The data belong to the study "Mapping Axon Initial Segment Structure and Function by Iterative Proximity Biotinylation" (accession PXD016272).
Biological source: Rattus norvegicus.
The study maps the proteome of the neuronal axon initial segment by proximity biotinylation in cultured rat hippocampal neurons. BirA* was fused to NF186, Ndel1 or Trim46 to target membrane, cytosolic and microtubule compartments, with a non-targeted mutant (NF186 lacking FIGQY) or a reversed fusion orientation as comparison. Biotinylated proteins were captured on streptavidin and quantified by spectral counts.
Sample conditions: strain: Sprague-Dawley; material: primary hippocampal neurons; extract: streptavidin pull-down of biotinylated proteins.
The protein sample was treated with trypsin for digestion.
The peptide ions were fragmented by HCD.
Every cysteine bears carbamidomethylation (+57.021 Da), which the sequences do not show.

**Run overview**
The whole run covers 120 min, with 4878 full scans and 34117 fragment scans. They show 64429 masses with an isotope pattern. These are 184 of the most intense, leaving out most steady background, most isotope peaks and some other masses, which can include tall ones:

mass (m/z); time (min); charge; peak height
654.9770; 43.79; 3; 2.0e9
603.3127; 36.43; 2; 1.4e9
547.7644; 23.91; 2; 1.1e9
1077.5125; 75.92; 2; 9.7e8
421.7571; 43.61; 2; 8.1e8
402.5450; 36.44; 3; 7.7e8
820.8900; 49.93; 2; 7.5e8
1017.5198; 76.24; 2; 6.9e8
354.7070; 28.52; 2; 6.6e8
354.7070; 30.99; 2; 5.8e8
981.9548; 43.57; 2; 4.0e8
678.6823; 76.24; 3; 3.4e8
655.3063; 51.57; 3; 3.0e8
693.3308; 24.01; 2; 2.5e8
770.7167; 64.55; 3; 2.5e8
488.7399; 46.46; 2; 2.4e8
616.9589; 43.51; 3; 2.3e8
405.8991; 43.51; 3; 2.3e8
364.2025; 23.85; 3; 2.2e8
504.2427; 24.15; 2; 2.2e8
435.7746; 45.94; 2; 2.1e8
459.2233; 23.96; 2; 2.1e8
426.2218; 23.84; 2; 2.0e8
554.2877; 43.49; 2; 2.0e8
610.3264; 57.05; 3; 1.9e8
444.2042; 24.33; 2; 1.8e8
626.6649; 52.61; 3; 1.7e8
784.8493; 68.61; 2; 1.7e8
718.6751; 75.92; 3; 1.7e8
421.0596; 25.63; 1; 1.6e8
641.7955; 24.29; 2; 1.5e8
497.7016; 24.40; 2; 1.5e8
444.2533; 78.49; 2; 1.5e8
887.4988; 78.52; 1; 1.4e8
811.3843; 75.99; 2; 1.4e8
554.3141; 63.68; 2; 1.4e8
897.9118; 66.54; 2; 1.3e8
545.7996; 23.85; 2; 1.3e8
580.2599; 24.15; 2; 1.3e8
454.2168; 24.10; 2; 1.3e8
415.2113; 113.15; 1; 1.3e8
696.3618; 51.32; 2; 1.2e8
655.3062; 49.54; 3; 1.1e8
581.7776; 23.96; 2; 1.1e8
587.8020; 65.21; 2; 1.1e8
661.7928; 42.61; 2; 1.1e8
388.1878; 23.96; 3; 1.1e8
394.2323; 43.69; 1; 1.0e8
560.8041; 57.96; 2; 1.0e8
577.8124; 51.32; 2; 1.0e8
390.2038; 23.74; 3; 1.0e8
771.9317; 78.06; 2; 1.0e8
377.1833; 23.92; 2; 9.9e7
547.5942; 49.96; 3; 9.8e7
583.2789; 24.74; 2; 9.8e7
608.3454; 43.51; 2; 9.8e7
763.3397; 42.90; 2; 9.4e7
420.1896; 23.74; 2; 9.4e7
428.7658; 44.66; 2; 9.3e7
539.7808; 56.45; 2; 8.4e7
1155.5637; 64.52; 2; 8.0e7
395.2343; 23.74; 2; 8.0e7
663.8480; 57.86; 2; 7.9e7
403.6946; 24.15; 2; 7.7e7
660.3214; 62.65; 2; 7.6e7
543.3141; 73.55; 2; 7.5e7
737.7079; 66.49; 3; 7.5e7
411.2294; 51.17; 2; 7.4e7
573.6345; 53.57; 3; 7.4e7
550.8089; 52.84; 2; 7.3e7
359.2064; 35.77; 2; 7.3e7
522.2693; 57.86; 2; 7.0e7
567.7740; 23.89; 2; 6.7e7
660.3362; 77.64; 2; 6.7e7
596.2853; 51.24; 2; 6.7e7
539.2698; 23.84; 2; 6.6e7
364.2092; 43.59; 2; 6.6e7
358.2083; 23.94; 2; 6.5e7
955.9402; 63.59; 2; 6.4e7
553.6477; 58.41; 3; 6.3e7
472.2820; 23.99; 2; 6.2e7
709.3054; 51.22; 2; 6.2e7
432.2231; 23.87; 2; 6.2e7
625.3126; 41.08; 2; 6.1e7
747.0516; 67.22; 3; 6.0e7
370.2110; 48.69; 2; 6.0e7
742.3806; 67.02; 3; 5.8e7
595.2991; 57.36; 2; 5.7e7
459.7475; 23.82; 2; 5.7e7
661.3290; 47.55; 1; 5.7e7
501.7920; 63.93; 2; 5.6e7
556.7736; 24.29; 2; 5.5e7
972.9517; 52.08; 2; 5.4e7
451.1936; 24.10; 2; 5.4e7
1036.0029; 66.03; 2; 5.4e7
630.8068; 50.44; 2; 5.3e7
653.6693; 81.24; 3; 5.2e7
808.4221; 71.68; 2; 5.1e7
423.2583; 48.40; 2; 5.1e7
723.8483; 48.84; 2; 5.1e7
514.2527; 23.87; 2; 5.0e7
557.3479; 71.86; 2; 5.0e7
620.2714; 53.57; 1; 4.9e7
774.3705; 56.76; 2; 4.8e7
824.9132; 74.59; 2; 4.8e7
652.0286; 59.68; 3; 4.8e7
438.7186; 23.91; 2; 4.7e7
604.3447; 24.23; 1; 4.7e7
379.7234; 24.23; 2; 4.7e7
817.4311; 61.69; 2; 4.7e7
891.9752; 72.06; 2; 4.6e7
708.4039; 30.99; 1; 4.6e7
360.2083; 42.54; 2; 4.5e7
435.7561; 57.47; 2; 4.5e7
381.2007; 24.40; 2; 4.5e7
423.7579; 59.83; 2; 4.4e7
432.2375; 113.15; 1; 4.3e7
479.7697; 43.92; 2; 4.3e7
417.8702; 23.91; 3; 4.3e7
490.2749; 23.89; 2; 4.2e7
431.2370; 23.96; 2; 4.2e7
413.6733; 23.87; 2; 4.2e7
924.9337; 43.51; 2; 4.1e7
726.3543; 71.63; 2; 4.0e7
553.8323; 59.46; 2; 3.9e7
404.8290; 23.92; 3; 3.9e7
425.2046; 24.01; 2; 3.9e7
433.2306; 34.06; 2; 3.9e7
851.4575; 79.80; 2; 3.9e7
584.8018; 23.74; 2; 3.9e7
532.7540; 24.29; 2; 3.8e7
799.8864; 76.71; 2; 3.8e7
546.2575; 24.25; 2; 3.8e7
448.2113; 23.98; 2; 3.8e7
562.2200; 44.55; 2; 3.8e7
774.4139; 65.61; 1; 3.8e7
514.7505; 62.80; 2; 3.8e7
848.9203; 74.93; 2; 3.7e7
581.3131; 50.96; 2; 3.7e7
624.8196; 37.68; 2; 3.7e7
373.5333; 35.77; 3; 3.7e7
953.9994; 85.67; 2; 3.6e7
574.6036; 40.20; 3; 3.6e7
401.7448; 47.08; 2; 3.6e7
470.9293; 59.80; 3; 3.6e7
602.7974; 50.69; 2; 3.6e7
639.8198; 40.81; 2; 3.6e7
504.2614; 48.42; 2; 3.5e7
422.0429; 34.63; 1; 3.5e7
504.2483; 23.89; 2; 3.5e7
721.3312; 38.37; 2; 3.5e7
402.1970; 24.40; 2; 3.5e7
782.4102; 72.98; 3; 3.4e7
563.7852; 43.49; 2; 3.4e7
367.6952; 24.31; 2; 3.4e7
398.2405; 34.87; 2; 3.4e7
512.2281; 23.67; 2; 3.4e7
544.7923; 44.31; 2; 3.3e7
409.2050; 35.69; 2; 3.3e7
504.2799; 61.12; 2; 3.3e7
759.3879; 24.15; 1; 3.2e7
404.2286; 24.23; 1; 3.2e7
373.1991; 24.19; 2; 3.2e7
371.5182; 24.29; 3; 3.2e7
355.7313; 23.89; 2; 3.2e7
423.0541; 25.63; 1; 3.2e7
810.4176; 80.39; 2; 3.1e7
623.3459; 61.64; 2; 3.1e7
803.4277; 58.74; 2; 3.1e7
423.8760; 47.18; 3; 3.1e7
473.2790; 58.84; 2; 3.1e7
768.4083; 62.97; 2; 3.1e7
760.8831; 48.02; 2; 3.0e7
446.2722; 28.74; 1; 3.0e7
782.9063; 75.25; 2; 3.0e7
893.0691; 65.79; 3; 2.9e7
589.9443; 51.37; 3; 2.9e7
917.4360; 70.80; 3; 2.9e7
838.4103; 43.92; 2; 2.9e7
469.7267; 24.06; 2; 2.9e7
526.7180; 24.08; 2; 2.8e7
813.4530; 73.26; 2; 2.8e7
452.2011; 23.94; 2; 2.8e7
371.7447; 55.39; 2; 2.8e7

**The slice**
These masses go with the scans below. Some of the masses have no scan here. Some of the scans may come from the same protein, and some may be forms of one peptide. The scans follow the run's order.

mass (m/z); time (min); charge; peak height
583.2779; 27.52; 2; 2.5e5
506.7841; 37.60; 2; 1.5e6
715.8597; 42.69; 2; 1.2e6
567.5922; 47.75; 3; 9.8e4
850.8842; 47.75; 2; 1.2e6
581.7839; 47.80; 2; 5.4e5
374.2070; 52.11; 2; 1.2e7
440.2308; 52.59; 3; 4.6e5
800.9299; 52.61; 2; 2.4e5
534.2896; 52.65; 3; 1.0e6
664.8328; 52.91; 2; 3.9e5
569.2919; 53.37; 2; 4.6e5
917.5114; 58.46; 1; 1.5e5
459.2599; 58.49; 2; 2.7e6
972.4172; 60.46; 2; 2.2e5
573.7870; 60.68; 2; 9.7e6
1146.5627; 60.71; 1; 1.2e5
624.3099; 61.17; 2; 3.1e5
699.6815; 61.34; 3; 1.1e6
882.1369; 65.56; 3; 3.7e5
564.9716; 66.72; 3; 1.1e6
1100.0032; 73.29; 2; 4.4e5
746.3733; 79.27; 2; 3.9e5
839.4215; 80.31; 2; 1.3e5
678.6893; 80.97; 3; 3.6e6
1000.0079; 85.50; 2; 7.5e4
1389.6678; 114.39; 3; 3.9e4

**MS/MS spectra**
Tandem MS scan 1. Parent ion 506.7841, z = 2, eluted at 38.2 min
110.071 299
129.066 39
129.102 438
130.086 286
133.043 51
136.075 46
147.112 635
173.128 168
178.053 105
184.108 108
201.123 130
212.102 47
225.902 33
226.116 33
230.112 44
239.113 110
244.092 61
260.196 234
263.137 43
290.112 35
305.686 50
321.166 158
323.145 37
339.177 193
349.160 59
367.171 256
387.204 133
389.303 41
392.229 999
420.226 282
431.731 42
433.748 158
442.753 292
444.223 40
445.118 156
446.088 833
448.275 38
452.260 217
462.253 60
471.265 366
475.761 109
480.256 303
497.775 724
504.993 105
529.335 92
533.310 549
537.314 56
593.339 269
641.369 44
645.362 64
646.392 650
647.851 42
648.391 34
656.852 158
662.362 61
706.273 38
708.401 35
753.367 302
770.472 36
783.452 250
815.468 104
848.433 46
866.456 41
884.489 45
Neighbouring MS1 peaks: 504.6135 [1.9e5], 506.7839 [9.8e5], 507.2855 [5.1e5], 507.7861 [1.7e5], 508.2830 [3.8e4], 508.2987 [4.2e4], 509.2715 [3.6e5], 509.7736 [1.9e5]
Peaks accounted for: 147.112: y1 +K; 260.196: y2 +I; 420.226: y3 +C; 533.310: y4 +L; 646.392: y5 +I; 783.452: y6 +H; 392.229: y6²⁺; 442.753: y7²⁺ +T; 471.265: y8²⁺ +G; 129.066: b2 +AG; 230.112: b3 +T; 367.171: b4 +H; 480.256: b5 +I; 593.339: b6 +L; 753.367: b7 +C; 866.456: b8 +I; 129.102: y1-H2O; 130.086: y1-NH3; 433.748: y7-H2O²⁺; 212.102: b3-H2O; 349.160: b4-H2O; 339.177: a4; 452.260: a5; 497.775: p-H2O²⁺; 239.113: TH internal; 387.204: ILC internal; 110.071: immonium H; 133.043: immonium C(cam)
ID: AGTHILCIK, 0.99
Protein: Pyruvate carboxylase, mitochondrial (Pc, P52873)

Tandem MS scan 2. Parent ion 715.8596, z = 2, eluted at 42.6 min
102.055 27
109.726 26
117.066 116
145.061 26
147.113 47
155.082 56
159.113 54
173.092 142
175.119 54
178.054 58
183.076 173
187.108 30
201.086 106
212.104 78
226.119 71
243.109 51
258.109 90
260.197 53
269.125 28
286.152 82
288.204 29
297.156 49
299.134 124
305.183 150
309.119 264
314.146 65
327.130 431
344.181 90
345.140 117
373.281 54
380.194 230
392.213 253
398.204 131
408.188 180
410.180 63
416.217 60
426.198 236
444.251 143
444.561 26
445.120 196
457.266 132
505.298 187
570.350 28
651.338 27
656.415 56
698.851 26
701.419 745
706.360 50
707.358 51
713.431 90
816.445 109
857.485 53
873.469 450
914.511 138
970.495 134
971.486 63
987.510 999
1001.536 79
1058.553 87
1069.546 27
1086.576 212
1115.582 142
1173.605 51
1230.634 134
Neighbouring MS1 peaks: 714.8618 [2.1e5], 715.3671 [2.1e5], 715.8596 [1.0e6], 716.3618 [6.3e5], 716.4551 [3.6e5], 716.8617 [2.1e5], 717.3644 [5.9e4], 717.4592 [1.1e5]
Peaks accounted for: 147.113: y1 +K; 305.183: y3 +GT; 392.213: y4 +S; 505.298: y5 +L; 701.419: y7 +PV; 816.445: y8 +D; 873.469: y9 +G; 987.510: y10 +N; 1086.576: y11 +V; 1173.605: y12 +S; 1230.634: y13 +G; 651.338: y14²⁺ +A; 201.086: b2 +EA; 258.109: b3 +G; 345.140: b4 +S; 970.495: y10-NH3; 1069.546: y11-NH3; 183.076: b2-H2O; 327.130: b4-H2O; 426.198: b5-H2O; 102.055: a1; 173.092: a2; 117.066: GS-CO internal; 145.061: GS internal; 159.113: SV-CO internal; 187.108: SV internal
ID: EAGSVNGDPVLSGTK, 0.99
Protein: Protein CUSTOS (Custos, Q5I034)
Another precursor seems to contribute: AGGGAGGSGGSGPSAILR (2+, m/z 714.86): 175.119: y1; 243.109: b4; 288.204: y2; 314.146: b5; 713.431: y7; 857.485: y9; 914.511: y10; 1001.536: y11; 1058.553: y12; 1115.582: y13

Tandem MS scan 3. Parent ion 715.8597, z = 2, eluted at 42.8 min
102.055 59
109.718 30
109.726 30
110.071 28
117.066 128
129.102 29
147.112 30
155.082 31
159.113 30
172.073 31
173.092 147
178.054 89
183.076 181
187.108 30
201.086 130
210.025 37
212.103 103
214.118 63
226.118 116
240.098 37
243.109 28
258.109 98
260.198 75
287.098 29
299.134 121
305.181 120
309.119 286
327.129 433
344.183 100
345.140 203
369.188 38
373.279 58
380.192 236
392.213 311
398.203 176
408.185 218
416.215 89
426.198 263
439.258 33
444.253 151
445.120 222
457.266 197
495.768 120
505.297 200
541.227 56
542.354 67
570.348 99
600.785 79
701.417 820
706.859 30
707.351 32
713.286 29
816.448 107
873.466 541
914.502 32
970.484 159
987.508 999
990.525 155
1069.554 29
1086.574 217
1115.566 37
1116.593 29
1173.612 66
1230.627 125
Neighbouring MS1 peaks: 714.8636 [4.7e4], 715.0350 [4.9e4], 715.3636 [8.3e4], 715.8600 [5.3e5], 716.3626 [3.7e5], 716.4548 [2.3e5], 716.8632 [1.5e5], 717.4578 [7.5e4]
The same precursor as scan 2 and at about the same time. The peaks in common include scan 2's y5, y7, y8, y9, y10, y11, y12 and y13.
Peaks accounted for: 147.112: y1 +K; 305.181: y3 +GT; 392.213: y4 +S; 505.297: y5 +L; 701.417: y7 +PV; 816.448: y8 +D; 873.466: y9 +G; 987.508: y10 +N; 1086.574: y11 +V; 1173.612: y12 +S; 1230.627: y13 +G; 201.086: b2 +EA; 258.109: b3 +G; 345.140: b4 +S; 129.102: y1-H2O; 970.484: y10-NH3; 1069.554: y11-NH3; 183.076: b2-H2O; 240.098: b3-H2O; 327.129: b4-H2O; 426.198: b5-H2O; 541.227: b6-NH3; 102.055: a1; 173.092: a2; 706.859: p-H2O²⁺; 707.351: p-NH3²⁺; 159.113: SV-CO internal; 172.073: NG internal; 187.108: SV internal; 214.118: VN internal; 287.098: NGD internal
ID: EAGSVNGDPVLSGTK, 0.99
Protein: Protein CUSTOS (Custos, Q5I034)

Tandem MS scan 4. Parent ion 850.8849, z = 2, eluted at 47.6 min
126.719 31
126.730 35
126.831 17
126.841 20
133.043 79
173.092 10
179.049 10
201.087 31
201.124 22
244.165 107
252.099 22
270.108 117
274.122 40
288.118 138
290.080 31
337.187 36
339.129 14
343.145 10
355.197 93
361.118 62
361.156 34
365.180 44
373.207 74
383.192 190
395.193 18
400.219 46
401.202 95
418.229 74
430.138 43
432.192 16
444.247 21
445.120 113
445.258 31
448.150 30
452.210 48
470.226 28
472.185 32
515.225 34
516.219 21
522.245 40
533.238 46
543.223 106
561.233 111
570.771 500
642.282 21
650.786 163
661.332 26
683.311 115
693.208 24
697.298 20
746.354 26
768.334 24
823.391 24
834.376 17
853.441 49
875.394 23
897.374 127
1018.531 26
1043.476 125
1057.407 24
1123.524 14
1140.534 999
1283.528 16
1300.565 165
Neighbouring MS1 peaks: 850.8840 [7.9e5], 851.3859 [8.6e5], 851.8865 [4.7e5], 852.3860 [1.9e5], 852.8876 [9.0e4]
Peaks accounted for: 244.165: y2 +PK; 373.207: y3 +E; 444.247: y4 +A; 746.354: y7 +CAA; 875.394: y8 +E; 1043.476: y10 +PA; 522.245: y10²⁺; 1140.534: y11 +P; 570.771: y11²⁺; 1300.565: y12 +C; 650.786: y12²⁺; 201.087: b2 +EA; 288.118: b3 +S; 401.202: b4 +L; 561.233: b5 +C; 355.197: y3-H2O; 1283.528: y12-NH3; 270.108: b3-H2O; 383.192: b4-H2O; 543.223: b5-H2O; 173.092: a2; 533.238: a5; 201.124: SL internal; 274.122: LC internal; 290.080: EC internal; 343.145: SLC-H2O internal; 361.118: AEC internal; 361.156: SLC internal; 395.193: PPAE internal; 432.192: ASLC internal; 133.043: immonium C(cam)
ID: EASLCPPAECAAAEPK, 0.99
Protein: Protein CUSTOS (Custos, Q5I034)

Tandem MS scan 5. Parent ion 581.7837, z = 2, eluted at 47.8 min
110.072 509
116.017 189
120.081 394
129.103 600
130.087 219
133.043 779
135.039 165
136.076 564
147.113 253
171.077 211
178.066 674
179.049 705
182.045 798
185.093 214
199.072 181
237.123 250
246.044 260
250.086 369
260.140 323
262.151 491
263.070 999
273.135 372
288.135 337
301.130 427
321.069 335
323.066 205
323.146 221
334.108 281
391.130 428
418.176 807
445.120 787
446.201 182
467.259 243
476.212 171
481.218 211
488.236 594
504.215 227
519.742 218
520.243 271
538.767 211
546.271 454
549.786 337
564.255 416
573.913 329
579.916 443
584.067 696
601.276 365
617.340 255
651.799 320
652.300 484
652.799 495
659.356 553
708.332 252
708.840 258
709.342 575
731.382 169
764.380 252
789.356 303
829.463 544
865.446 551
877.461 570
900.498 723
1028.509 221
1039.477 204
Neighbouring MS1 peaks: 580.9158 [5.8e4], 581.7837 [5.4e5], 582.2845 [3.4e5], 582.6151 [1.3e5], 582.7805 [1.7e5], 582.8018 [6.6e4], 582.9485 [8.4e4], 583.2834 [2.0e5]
Peaks accounted for: 179.049: y1 +C; 250.086: y2 +A; 418.176: y4 +PA; 546.271: y5 +K; 659.356: y6 +L; 829.463: y8 +GL; 900.498: y9 +A; 263.070: b2 +DM[Oxidation]; 334.108: b3 +A; 391.130: b4 +G; 504.215: b5 +L; 199.072: b2-CH4SO; 549.786: p-CH4SO²⁺; 133.043: immonium C(cam)
ID: DM[Oxidation]AGLLKPAAC, 0.99
Protein: Pyruvate carboxylase, mitochondrial (Pc, P52873)

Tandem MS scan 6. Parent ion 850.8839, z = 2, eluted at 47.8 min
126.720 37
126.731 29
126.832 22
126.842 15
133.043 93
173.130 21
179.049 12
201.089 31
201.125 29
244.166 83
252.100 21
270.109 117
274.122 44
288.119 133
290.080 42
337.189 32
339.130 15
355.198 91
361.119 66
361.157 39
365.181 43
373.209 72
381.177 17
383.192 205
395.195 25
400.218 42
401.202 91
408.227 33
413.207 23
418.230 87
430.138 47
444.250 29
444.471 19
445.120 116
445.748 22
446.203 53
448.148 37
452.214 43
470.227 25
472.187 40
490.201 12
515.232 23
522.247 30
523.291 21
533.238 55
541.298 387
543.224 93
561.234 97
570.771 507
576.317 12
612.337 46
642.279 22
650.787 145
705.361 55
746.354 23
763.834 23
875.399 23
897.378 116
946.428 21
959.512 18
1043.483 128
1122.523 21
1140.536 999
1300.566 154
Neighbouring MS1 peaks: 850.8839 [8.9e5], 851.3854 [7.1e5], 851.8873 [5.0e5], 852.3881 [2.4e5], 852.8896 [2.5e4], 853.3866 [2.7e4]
The same precursor as scan 4 and at about the same time. Recurring here: that scan's y7, y8, y10, y10²⁺, y11, y11²⁺, y12 and y12²⁺.
Peaks accounted for: 244.166: y2 +PK; 373.209: y3 +E; 444.250: y4 +A; 746.354: y7 +CAA; 875.399: y8 +E; 946.428: y9 +A; 1043.483: y10 +P; 522.247: y10²⁺; 1140.536: y11 +P; 570.771: y11²⁺; 1300.566: y12 +C; 650.787: y12²⁺; 201.089: b2 +EA; 288.119: b3 +S; 401.202: b4 +L; 561.234: b5 +C; 355.198: y3-H2O; 1122.523: y11-H2O; 642.279: y12-NH3²⁺; 270.109: b3-H2O; 383.192: b4-H2O; 543.224: b5-H2O; 533.238: a5; 173.130: SL-CO internal; 201.125: SL internal; 274.122: LC internal; 290.080: EC internal; 361.119: AEC internal; 361.157: SLC internal; 395.195: PPAE internal; 133.043: immonium C(cam)
ID: EASLCPPAECAAAEPK, 0.99
Protein: Protein CUSTOS (Custos, Q5I034)

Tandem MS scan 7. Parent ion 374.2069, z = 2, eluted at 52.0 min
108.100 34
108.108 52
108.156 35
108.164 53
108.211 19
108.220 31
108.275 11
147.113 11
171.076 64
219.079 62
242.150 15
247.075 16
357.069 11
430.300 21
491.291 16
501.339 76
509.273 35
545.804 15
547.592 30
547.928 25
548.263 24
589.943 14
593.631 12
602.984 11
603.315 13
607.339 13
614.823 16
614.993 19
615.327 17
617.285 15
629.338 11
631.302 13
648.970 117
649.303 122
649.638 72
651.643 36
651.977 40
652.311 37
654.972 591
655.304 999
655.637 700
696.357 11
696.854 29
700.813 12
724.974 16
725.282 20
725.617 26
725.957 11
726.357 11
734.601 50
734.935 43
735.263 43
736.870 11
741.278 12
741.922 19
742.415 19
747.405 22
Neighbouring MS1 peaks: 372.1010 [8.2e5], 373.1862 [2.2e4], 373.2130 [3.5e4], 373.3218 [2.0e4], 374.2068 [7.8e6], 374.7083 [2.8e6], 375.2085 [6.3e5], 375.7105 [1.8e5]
Peaks accounted for: nothing assigned
ID: no reliable match

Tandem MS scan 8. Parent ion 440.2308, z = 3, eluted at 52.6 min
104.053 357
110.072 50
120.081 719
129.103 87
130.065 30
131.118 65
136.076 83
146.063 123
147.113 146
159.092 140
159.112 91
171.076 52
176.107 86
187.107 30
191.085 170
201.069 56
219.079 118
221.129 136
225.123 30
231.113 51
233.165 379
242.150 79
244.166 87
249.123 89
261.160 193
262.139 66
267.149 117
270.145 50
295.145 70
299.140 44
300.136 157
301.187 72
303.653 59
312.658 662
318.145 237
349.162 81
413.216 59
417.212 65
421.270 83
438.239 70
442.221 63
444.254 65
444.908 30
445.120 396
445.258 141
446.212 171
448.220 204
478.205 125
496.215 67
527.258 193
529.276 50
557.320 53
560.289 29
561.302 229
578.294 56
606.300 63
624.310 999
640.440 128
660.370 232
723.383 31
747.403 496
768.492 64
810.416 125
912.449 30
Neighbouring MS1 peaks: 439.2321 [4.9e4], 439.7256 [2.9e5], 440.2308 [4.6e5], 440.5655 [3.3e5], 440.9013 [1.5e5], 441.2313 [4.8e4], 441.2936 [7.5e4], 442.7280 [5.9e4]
Peaks accounted for: 147.113: y1 +K; 413.216: y3 +HE; 527.258: y5 +GG; 624.310: y6 +P; 312.658: y6²⁺; 723.383: y7 +V; 810.416: y8 +S; 261.160: b2 +LF; 129.103: y1-H2O; 606.300: y6-H2O; 303.653: y6-H2O²⁺; 578.294: b5-H2O; 233.165: a2; 349.162: PGGH internal; 478.205: PGGHE internal; 110.072: immonium H; 120.081: immonium F
ID: LFFTSVPGGHEK, 0.99
Protein: Protein CUSTOS (Custos, Q5I034)
Another precursor seems to contribute: MSVIWDK (2+, m/z 439.73): 219.079: b2; 262.139: y2; 448.220: y3; 561.302: y4; 660.370: y5; 747.403: y6

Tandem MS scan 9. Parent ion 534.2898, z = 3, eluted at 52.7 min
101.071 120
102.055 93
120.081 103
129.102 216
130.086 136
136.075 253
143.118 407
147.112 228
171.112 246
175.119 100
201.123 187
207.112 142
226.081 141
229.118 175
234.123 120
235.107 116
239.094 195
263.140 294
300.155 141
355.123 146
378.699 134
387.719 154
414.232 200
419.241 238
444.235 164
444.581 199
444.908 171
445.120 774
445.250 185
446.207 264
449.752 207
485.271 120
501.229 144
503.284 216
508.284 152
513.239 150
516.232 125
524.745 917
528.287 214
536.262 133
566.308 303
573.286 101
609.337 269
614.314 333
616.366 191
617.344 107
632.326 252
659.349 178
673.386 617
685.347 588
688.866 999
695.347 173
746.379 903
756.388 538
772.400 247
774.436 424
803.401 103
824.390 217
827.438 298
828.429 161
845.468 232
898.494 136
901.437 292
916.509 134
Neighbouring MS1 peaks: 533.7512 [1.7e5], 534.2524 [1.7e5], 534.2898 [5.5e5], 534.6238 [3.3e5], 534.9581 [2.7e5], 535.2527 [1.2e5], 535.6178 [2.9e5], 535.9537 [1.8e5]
Peaks accounted for: 147.112: y1 +K; 503.284: y4 +EQV; 616.366: y5 +L; 673.386: y6 +G; 774.436: y7 +T; 387.719: y7²⁺; 845.468: y8 +A; 916.509: y9 +A; 501.229: b5; 614.314: b6 +L; 685.347: b7 +A; 756.388: b8 +A; 378.699: b8²⁺; 129.102: y1-H2O; 130.086: y1-NH3; 485.271: y4-H2O; 414.232: y8-H2O²⁺; 898.494: y9-H2O; 449.752: y9-H2O²⁺; 528.287: p-H2O³⁺; 300.155: ADL internal; 101.071: immonium Q; 102.055: immonium E
ID: KADADLAAATGLEQVK, 0.99
Protein: Protein CUSTOS (Custos, Q5I034)

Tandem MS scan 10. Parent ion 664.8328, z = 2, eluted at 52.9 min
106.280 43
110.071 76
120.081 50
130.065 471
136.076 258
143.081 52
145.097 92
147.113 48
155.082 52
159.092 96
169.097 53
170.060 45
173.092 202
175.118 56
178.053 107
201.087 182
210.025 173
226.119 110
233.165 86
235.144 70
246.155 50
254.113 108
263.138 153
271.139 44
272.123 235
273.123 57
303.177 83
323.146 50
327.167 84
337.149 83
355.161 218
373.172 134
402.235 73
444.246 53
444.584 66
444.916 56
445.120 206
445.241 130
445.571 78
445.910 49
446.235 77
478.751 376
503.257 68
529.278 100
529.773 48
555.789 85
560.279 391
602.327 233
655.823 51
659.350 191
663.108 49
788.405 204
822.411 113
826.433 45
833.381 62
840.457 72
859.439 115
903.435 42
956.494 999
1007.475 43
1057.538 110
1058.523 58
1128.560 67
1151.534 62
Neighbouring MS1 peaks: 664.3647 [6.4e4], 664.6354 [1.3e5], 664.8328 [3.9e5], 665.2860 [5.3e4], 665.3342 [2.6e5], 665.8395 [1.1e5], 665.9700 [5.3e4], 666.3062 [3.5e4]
Peaks accounted for: 175.118: y1 +R; 303.177: y2 +Q; 602.327: y5 +GLE; 788.405: y6 +W; 859.439: y7 +A; 956.494: y8 +P; 478.751: y8²⁺; 1057.538: y9 +T; 529.278: y9²⁺; 201.087: b2 +EA; 272.123: b3 +A; 373.172: b4 +T; 555.789: y10-H2O²⁺; 254.113: b3-H2O; 355.161: b4-H2O; 173.092: a2; 655.823: p-H2O²⁺; 143.081: AA internal; 169.097: PA internal; 159.092: immonium W
ID: EAATPAWGLEQR, 0.99
Protein: Protein CUSTOS (Custos, Q5I034)

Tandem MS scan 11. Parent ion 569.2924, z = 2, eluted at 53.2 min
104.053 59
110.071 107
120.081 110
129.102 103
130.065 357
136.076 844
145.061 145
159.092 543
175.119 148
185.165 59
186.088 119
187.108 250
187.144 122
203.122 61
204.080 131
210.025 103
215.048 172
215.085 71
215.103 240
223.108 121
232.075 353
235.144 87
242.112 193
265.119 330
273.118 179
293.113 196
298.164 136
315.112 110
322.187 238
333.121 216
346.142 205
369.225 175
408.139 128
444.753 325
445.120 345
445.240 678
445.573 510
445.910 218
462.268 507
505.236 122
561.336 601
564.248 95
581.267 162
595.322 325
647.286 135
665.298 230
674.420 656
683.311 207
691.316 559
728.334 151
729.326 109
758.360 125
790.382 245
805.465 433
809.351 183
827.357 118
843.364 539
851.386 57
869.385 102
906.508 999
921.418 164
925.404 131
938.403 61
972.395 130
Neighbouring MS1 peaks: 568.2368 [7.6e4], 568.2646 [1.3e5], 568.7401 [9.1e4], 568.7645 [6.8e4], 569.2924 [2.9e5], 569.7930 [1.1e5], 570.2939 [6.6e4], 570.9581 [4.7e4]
Peaks accounted for: 175.119: y1 +R; 462.268: y4 +SSL; 561.336: y5 +V; 674.420: y6 +L; 805.465: y7 +M; 906.508: y8 +T; 232.075: b2 +AC; 333.121: b3 +T; 445.240: y4-NH3; 444.753: y8-H2O²⁺; 315.112: b3-H2O; 204.080: a2; 104.053: immonium M
ID: ACTMLVSSLR, 0.99
Protein: Pyruvate carboxylase, mitochondrial (Pc, P52873)

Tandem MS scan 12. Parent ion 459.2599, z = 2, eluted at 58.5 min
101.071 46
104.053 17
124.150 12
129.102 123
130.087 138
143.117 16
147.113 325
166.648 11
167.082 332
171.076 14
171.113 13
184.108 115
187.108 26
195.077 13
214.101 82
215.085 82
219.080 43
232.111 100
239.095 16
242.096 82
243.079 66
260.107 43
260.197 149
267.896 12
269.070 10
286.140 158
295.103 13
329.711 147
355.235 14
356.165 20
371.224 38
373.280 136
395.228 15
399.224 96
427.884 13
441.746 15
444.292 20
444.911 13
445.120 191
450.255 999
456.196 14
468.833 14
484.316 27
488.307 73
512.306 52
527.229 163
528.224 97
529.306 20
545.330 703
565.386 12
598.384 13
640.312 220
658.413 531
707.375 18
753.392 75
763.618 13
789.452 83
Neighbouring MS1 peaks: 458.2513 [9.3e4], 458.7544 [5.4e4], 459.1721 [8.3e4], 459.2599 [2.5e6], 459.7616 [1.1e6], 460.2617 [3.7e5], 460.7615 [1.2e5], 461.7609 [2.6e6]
Peaks accounted for: 147.113: y1 +K; 260.197: y2 +I; 373.280: y3 +L; 488.307: y4 +D; 545.330: y5 +G; 658.413: y6 +L; 329.711: y6²⁺; 789.452: y7 +M; 395.228: y7²⁺; 260.107: b2 +QM; 129.102: y1-H2O; 130.087: y1-NH3; 242.096: b2-H2O; 243.079: b2-NH3; 356.165: b3-NH3; 527.229: b5-H2O; 640.312: b6-H2O; 753.392: b7-H2O; 101.071: a1; 232.111: a2; 450.255: p-H2O²⁺; 143.117: LG-CO internal; 171.113: LG internal; 286.140: LGD internal; 399.224: LGDL internal; 104.053: immonium M
ID: QMLGDLIK, 0.99
Protein: Pyruvate carboxylase, mitochondrial (Pc, P52873)

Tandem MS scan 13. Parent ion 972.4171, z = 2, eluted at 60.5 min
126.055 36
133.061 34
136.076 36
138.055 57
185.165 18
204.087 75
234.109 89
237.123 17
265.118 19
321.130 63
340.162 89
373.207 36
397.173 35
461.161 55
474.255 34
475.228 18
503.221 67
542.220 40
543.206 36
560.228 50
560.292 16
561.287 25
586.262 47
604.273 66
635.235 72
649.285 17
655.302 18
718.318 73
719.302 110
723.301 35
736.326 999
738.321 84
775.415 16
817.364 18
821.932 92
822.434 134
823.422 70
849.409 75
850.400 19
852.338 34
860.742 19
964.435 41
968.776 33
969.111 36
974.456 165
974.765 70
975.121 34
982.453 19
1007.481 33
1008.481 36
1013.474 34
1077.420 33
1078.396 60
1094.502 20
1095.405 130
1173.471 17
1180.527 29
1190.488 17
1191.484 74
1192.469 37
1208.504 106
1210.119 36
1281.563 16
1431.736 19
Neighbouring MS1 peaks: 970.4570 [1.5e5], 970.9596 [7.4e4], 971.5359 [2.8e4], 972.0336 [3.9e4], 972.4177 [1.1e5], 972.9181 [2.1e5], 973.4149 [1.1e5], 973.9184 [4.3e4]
Peaks accounted for: 133.061: y1 +N; 234.109: y2 +T; 397.173: y3 +Y; 736.326: y7; 849.409: y8 +I; 461.161: b5; 560.228: b6 +V; 723.301: b7 +Y; 852.338: b8 +E; 1095.405: b10 +NE; 1208.504: b11 +I; 718.318: y7-H2O; 719.302: y7-NH3; 542.220: b6-H2O; 543.206: b6-NH3; 1077.420: b10-H2O; 1078.396: b10-NH3; 1190.488: b11-H2O; 1191.484: b11-NH3; 237.123: YT-CO internal; 265.118: YT internal; 340.162: PGGQ internal; 503.221: PGGQY internal; 604.273: PGGQYT internal; 136.076: immonium Y
ID: SGNSDVYENEIPGGQYTN, 0.99
Protein: Pyruvate carboxylase, mitochondrial (Pc, P52873)

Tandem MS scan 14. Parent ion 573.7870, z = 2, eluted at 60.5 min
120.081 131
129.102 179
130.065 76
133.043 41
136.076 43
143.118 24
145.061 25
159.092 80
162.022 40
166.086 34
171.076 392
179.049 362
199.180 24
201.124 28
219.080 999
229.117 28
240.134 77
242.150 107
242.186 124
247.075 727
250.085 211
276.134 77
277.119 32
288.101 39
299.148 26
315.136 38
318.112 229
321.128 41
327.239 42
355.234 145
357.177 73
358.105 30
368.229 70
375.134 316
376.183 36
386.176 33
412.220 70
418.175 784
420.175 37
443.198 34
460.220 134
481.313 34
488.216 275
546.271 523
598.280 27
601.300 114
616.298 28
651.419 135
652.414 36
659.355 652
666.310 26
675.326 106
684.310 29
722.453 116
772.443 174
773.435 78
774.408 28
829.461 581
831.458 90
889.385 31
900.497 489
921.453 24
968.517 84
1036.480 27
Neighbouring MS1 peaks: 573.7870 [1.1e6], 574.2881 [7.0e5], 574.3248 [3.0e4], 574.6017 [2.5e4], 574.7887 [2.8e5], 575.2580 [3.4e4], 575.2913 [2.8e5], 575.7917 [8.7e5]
Compared with scan 5, the neutral mass is about 15.99 Da lighter. Shared peaks include that scan's y1, y2, y4, y5, y6, y8 and y9. Moved by the same mass: that scan's b2 to 247.075, b3 to 318.112, b4 to 375.134, b5 to 488.216.
Peaks accounted for: 179.049: y1 +C; 250.085: y2 +A; 418.175: y4 +PA; 546.271: y5 +K; 659.355: y6 +L; 772.443: y7 +L; 829.461: y8 +G; 900.497: y9 +A; 247.075: b2 +DM; 318.112: b3 +A; 375.134: b4 +G; 488.216: b5 +L; 601.300: b6 +L; 968.517: b10; 219.080: a2; 460.220: a5; 240.134: PAA internal; 242.150: AGL internal; 242.186: LK internal; 355.234: AGLL internal; 368.229: KPAA internal; 133.043: immonium C(cam)
ID: DMAGLLKPAAC, 0.99
Protein: Pyruvate carboxylase, mitochondrial (Pc, P52873)

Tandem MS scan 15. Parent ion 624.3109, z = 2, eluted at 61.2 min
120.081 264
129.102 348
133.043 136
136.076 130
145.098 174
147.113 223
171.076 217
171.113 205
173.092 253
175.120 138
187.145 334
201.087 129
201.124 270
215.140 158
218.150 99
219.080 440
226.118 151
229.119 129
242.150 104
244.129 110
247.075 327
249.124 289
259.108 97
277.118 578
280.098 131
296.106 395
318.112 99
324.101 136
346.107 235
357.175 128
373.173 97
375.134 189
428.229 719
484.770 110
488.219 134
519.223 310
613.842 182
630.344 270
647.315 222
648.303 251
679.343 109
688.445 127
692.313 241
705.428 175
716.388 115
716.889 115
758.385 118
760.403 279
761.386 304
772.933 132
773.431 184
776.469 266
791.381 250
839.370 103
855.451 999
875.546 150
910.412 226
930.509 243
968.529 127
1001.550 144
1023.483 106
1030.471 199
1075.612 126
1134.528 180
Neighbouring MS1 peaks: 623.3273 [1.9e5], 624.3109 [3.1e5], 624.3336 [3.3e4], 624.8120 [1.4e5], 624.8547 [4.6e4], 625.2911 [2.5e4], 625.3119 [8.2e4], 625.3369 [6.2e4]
Against scan 14, the neutral mass is about 101.05 Da heavier. Shared peaks include scan 14's b2, b3, b4, b5 and b10. Shifted by that mass: that scan's y1 to 280.098 (y2 here), y4 to 519.223 (y5 here), y5 to 647.315 (y6 here), y6 to 760.403 (y7 here), y8 to 930.509 (y9 here).
Peaks accounted for: 280.098: y2 +CT; 519.223: y5 +PAA; 647.315: y6 +K; 760.403: y7 +L; 930.509: y9 +GL; 1001.550: y10 +A; 247.075: b2 +DM; 318.112: b3 +A; 375.134: b4 +G; 488.219: b5 +L; 968.529: b10; 484.770: b10²⁺; 219.080: a2; 133.043: immonium C(cam)
ID: DMAGLLKPAACT, 0.99
Protein: Pyruvate carboxylase, mitochondrial (Pc, P52873)

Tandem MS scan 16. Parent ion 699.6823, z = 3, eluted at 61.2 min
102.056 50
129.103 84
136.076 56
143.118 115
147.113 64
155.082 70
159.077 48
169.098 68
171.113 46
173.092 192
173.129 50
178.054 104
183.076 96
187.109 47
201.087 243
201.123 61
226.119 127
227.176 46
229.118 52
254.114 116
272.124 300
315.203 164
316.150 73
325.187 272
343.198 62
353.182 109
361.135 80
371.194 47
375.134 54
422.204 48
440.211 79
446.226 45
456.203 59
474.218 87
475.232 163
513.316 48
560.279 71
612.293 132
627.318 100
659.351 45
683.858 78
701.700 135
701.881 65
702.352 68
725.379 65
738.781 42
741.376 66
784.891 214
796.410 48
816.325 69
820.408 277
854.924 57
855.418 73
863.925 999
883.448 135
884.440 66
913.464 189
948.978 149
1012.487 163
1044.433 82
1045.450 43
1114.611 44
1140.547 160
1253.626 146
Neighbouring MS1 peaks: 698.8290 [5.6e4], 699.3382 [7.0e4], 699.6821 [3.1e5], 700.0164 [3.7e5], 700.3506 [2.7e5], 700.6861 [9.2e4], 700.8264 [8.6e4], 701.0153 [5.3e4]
Peaks accounted for: 147.113: y1 +K; 315.203: y3 +PA; 475.232: y4 +C; 612.293: y5 +H; 725.379: y6 +I; 796.410: y7 +A; 883.448: y8 +S; 1012.487: y9 +E; 1140.547: y10 +Q; 1253.626: y11 +L; 627.318: y11²⁺; 683.858: y12²⁺ +I; 741.376: y13²⁺ +D; 784.891: y14²⁺ +S; 820.408: y15²⁺ +A; 863.925: y16²⁺ +S; 913.464: y17²⁺ +V; 948.978: y18²⁺ +A; 201.087: b2 +EA; 272.124: b3 +A; 371.194: b4 +V; 129.103: y1-H2O; 201.123: y2-NH3; 854.924: y16-H2O²⁺; 855.418: y16-NH3²⁺; 183.076: b2-H2O; 254.114: b3-H2O; 353.182: b4-H2O; 440.211: b5-H2O; 102.056: a1; 173.092: a2; 343.198: a4; 143.118: AV-CO internal; 159.077: SA internal; 169.098: PA internal; 171.113: AV internal; 187.109: VS internal; 227.176: IL internal; 229.118: DI internal; 316.150: SDI internal; 361.135: SASD internal
ID: EAAVSASDILQESAIHCPAK, 0.99
Protein: Protein CUSTOS (Custos, Q5I034)

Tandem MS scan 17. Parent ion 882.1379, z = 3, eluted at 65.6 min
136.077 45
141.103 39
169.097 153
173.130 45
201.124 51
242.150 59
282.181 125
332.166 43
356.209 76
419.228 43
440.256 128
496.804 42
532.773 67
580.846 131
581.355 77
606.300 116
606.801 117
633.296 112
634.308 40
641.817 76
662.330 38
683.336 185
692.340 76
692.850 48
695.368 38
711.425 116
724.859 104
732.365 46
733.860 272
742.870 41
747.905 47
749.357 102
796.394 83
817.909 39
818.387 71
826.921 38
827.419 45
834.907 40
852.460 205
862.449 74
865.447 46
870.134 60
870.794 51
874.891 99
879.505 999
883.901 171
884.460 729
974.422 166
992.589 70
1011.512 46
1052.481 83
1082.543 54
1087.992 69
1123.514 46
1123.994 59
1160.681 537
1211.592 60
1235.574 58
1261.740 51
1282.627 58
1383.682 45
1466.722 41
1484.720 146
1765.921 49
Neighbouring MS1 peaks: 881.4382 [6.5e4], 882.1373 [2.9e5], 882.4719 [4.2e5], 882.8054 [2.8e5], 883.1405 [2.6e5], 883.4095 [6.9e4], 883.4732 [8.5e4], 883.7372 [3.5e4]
Peaks accounted for: 711.425: y6; 356.209: y6²⁺; 879.505: y8 +PA; 440.256: y8²⁺; 992.589: y9 +L; 496.804: y9²⁺; 1160.681: y11 +PA; 580.846: y11²⁺; 1261.740: y12 +T; 1011.512: b9; 1082.543: b10 +A; 1211.592: b11 +E; 606.300: b11²⁺; 1282.627: b12 +A; 641.817: b12²⁺; 1383.682: b13 +T; 692.340: b13²⁺; 1484.720: b14 +T; 742.870: b14²⁺; 826.921: b16²⁺ +PA; 1765.921: b17 +L; 532.773: b10-H2O²⁺; 633.296: b12-NH3²⁺; 683.336: b13-H2O²⁺; 1466.722: b14-H2O; 733.860: b14-H2O²⁺; 817.909: b16-H2O²⁺; 818.387: b16-NH3²⁺; 141.103: PA-CO internal; 169.097: PA internal; 173.130: LS-CO internal; 201.124: LS internal; 242.150: LQ internal; 282.181: PAL internal; 606.801: b11²⁺ iso1; 827.419: b16²⁺ iso1
ID: ERPPTELSTAEATTPALPAPTLQPR, 0.90
Protein: Muscarinic acetylcholine receptor M4 (Chrm4, P08485)

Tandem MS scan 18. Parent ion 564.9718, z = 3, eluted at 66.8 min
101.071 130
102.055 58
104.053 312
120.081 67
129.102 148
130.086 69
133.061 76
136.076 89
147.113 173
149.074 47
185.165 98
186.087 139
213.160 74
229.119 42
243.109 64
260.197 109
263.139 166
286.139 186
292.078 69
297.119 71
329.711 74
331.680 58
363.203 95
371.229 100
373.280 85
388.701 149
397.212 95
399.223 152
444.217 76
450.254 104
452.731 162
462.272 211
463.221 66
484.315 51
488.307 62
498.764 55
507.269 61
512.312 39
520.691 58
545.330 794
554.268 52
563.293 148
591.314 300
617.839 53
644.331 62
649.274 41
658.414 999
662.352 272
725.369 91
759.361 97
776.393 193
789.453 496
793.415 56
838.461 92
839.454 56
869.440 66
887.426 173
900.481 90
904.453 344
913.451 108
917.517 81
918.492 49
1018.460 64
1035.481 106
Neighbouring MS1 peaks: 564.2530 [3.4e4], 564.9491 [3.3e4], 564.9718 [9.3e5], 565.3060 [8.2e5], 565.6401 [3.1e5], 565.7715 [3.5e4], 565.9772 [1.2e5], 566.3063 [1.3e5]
Compared with scan 12, this peptide measures about 775.39 Da heavier. Recurring here: that scan's y1, y2, y3, y4, y5, y6, y6²⁺ and y7.
Peaks accounted for: 147.113: y1 +K; 260.197: y2 +I; 373.280: y3 +L; 488.307: y4 +D; 545.330: y5 +G; 658.414: y6 +L; 329.711: y6²⁺; 789.453: y7 +M; 917.517: y8 +Q; 363.203: b3 +KAY; 462.272: b4 +V; 591.314: b5 +E; 662.352: b6 +A; 331.680: b6²⁺; 776.393: b7 +N; 388.701: b7²⁺; 904.453: b8 +Q; 452.731: b8²⁺; 129.102: y1-H2O; 130.086: y1-NH3; 900.481: y8-NH3; 450.254: y8-H2O²⁺; 759.361: b7-NH3; 887.426: b8-NH3; 444.217: b8-NH3²⁺; 1018.460: b9-NH3; 186.087: AN internal; 229.119: VE internal; 243.109: NQ internal; 263.139: YV internal; 286.139: LGD internal; 399.223: LGDL internal; 463.221: AYVE internal; 101.071: immonium Q; 102.055: immonium E; 104.053: immonium M; 136.076: immonium Y
ID: KAYVEANQMLGDLIK, 0.99
Protein: Pyruvate carboxylase, mitochondrial (Pc, P52873)

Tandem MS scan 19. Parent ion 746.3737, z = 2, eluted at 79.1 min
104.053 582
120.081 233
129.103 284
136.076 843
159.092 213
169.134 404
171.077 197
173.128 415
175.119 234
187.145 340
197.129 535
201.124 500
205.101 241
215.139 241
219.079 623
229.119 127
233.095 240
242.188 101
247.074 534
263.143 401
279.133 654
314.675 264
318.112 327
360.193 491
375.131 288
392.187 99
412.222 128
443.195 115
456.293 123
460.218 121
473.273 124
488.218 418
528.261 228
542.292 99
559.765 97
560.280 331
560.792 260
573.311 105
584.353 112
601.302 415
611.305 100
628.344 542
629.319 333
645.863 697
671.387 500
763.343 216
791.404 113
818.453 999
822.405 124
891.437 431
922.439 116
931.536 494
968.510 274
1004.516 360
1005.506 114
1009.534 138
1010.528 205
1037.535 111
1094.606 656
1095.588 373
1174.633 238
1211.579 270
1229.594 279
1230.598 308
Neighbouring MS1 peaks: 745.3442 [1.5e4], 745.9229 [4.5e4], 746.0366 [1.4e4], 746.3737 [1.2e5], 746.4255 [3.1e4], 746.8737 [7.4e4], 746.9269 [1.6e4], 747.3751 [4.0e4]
Against scan 15, this peptide measures about 244.13 Da heavier. The peaks in common include that scan's b2, b3, b4, b5 and b10. Shifted by that mass: that scan's y5 to 763.343 (y7 here), y6 to 891.437 (y8 here), y7 to 1004.516 (y9 here), y9 to 1174.633 (y11 here).
Peaks accounted for: 263.143: y2 +ML; 763.343: y7; 891.437: y8 +K; 1004.516: y9 +L; 1174.633: y11 +GL; 247.074: b2 +DM; 318.112: b3 +A; 375.131: b4 +G; 488.218: b5 +L; 601.302: b6 +L; 968.510: b10; 1229.594: b12 +CT; 1211.579: b12-H2O; 219.079: a2; 460.218: a5; 104.053: immonium M; 1230.598: b12 iso1
ID: DMAGLLKPAACTML, 0.99
Protein: Pyruvate carboxylase, mitochondrial (Pc, P52873)

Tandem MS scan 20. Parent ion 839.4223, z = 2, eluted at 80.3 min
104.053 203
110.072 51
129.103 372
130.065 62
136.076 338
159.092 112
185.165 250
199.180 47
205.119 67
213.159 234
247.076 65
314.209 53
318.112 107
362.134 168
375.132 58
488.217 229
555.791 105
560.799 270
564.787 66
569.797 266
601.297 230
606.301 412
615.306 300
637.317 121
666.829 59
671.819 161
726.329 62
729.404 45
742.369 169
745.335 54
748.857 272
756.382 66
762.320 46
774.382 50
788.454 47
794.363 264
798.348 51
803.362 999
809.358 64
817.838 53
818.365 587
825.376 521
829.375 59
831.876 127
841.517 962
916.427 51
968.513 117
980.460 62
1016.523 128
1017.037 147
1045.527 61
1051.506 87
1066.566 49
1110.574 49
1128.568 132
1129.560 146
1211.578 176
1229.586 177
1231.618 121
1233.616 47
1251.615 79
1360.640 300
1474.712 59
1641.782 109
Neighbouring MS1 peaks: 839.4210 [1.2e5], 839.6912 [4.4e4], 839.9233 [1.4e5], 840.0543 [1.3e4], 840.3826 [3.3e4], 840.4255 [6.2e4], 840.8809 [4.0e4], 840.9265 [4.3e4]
Compared with scan 19, the neutral mass is about 186.10 Da heavier. Recurring here: that scan's b2, b3, b4, b5, b6, b10 and b12.
Peaks accounted for: 205.119: y2 +VS; 247.076: b2 +DM; 318.112: b3 +A; 375.132: b4 +G; 488.217: b5 +L; 601.297: b6 +L; 729.404: b7 +K; 968.513: b10 +PAA; 1128.568: b11 +C; 564.787: b11²⁺; 1229.586: b12 +T; 615.306: b12²⁺; 1360.640: b13 +M; 1211.578: b12-H2O; 606.301: b12-H2O²⁺; 671.819: b13-H2O²⁺; 104.053: immonium M
ID: DMAGLLKPAACTMLVS, 0.99
Protein: Pyruvate carboxylase, mitochondrial (Pc, P52873)

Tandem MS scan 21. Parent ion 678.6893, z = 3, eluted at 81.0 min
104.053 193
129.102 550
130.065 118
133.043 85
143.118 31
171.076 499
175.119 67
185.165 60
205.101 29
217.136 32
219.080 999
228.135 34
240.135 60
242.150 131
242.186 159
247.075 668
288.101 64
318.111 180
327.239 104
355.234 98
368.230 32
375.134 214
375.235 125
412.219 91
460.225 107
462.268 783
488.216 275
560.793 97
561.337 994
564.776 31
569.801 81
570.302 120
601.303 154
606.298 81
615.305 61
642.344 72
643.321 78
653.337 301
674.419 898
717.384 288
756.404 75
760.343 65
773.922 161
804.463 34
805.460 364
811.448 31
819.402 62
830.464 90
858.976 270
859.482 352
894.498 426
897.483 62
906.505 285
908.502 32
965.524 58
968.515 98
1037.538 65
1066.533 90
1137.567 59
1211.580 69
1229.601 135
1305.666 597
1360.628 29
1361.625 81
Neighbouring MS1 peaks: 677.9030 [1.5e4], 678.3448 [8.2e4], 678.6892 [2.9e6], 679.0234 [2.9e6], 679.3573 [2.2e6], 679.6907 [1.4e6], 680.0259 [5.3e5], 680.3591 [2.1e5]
Relative to scan 20, this peptide measures about 356.22 Da heavier. Shared peaks include scan 20's b4, b5, b6, b10, b11²⁺, b12, b12²⁺ and b13. Moved by the same mass: scan 20's y2 to 561.337 (y5 here).
Peaks accounted for: 175.119: y1 +R; 375.235: y3 +SL; 462.268: y4 +S; 561.337: y5 +V; 674.419: y6 +L; 805.460: y7 +M; 906.505: y8 +T; 1066.533: y9 +C; 1137.567: y10 +A; 1305.666: y12 +PA; 653.337: y12²⁺; 717.384: y13²⁺ +K; 773.922: y14²⁺ +L; 830.464: y15²⁺ +L; 858.976: y16²⁺ +G; 894.498: y17²⁺ +A; 247.075: b2 +DM; 318.111: b3 +A; 375.134: b4 +G; 488.216: b5 +L; 601.303: b6 +L; 897.483: b9 +KPA; 968.515: b10 +A; 564.776: b11²⁺ +C; 1229.601: b12 +T; 615.305: b12²⁺; 1360.628: b13 +M; 1211.580: b12-H2O; 606.298: b12-H2O²⁺; 219.080: a2; 460.225: a5; 240.135: PAA internal; 242.150: AGL internal; 242.186: LK internal; 355.234: AGLL internal; 368.230: KPAA internal; 104.053: immonium M; 133.043: immonium C(cam); 859.482: y16²⁺ iso1
ID: DMAGLLKPAACTMLVSSLR, 0.99
Protein: Pyruvate carboxylase, mitochondrial (Pc, P52873)

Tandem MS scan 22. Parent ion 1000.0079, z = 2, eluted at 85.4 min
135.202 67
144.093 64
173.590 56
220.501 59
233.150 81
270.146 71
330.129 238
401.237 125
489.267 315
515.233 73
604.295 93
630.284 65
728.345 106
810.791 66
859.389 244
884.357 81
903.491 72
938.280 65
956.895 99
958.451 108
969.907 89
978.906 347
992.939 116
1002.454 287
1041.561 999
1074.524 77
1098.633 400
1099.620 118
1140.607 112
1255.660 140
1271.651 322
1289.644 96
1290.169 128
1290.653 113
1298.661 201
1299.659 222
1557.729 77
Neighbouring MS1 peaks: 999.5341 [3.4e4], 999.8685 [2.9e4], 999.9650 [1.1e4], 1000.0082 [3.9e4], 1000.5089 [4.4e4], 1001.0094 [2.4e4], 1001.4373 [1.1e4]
Peaks accounted for: 489.267: y5; 604.295: y6 +D; 1041.561: y11; 1140.607: y12 +V; 1271.651: y13 +M; 330.129: b3 +DDV; 728.345: b7; 859.389: b8 +M; 958.451: b9 +V
ID: DDVIGEVMVPLAGVDPSTGK, 0.90
Protein: Synaptotagmin-11 (Syt11, O08835)

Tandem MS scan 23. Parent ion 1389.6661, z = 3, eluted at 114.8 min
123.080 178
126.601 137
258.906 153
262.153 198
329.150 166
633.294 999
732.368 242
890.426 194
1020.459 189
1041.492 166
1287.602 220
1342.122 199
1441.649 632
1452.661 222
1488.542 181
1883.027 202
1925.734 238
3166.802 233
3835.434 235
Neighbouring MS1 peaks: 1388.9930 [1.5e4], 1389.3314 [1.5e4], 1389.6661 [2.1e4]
Peaks accounted for: nothing assigned
ID: no peptide assigned

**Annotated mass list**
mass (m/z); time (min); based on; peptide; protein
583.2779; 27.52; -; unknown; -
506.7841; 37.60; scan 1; AGTHILCIK; Pc
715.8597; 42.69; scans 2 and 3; EAGSVNGDPVLSGTK; Custos
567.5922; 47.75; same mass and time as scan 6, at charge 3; EASLCPPAECAAAEPK; Custos
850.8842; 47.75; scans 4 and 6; EASLCPPAECAAAEPK; Custos
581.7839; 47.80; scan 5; DM[Oxidation]AGLLKPAAC; Pc
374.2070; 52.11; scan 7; unknown; -
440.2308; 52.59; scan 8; LFFTSVPGGHEK; Custos
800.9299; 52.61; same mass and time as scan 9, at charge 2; KADADLAAATGLEQVK; Custos
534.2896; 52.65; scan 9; KADADLAAATGLEQVK; Custos
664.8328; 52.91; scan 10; EAATPAWGLEQR; Custos
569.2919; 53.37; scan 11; ACTMLVSSLR; Pc
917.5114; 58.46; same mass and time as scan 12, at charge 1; QMLGDLIK; Pc
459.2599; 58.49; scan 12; QMLGDLIK; Pc
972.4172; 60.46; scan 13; SGNSDVYENEIPGGQYTN; Pc
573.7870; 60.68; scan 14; DMAGLLKPAAC; Pc
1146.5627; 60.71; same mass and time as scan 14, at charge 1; DMAGLLKPAAC; Pc
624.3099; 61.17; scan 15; DMAGLLKPAACT; Pc
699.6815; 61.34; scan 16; EAAVSASDILQESAIHCPAK; Custos
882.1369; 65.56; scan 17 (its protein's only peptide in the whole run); ERPPTELSTAEATTPALPAPTLQPR; Chrm4 (rests on one peptide)
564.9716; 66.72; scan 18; KAYVEANQMLGDLIK; Pc
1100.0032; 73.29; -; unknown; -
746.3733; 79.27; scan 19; DMAGLLKPAACTML; Pc
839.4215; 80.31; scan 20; DMAGLLKPAACTMLVS; Pc
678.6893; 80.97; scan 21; DMAGLLKPAACTMLVSSLR; Pc
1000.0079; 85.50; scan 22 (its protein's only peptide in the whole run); DDVIGEVMVPLAGVDPSTGK; Syt11 (rests on one peptide)
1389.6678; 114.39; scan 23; unknown; -

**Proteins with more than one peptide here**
- Scans 1, 5, 11, 12, 13, 14, 15, 18, 19, 20 and 21: 10 peptides of Pyruvate carboxylase, mitochondrial (Pc, P52873). These scans cover residues 733-760, 856-873 and 892-906 of its 1178 residues.
- Scans 2, 3, 4, 6, 8, 9, 10 and 16: 6 peptides of Protein CUSTOS (Custos, Q5I034). These scans cover residues 29-40, 144-155, 183-202, 219-249 and 261-276 of its 277 residues.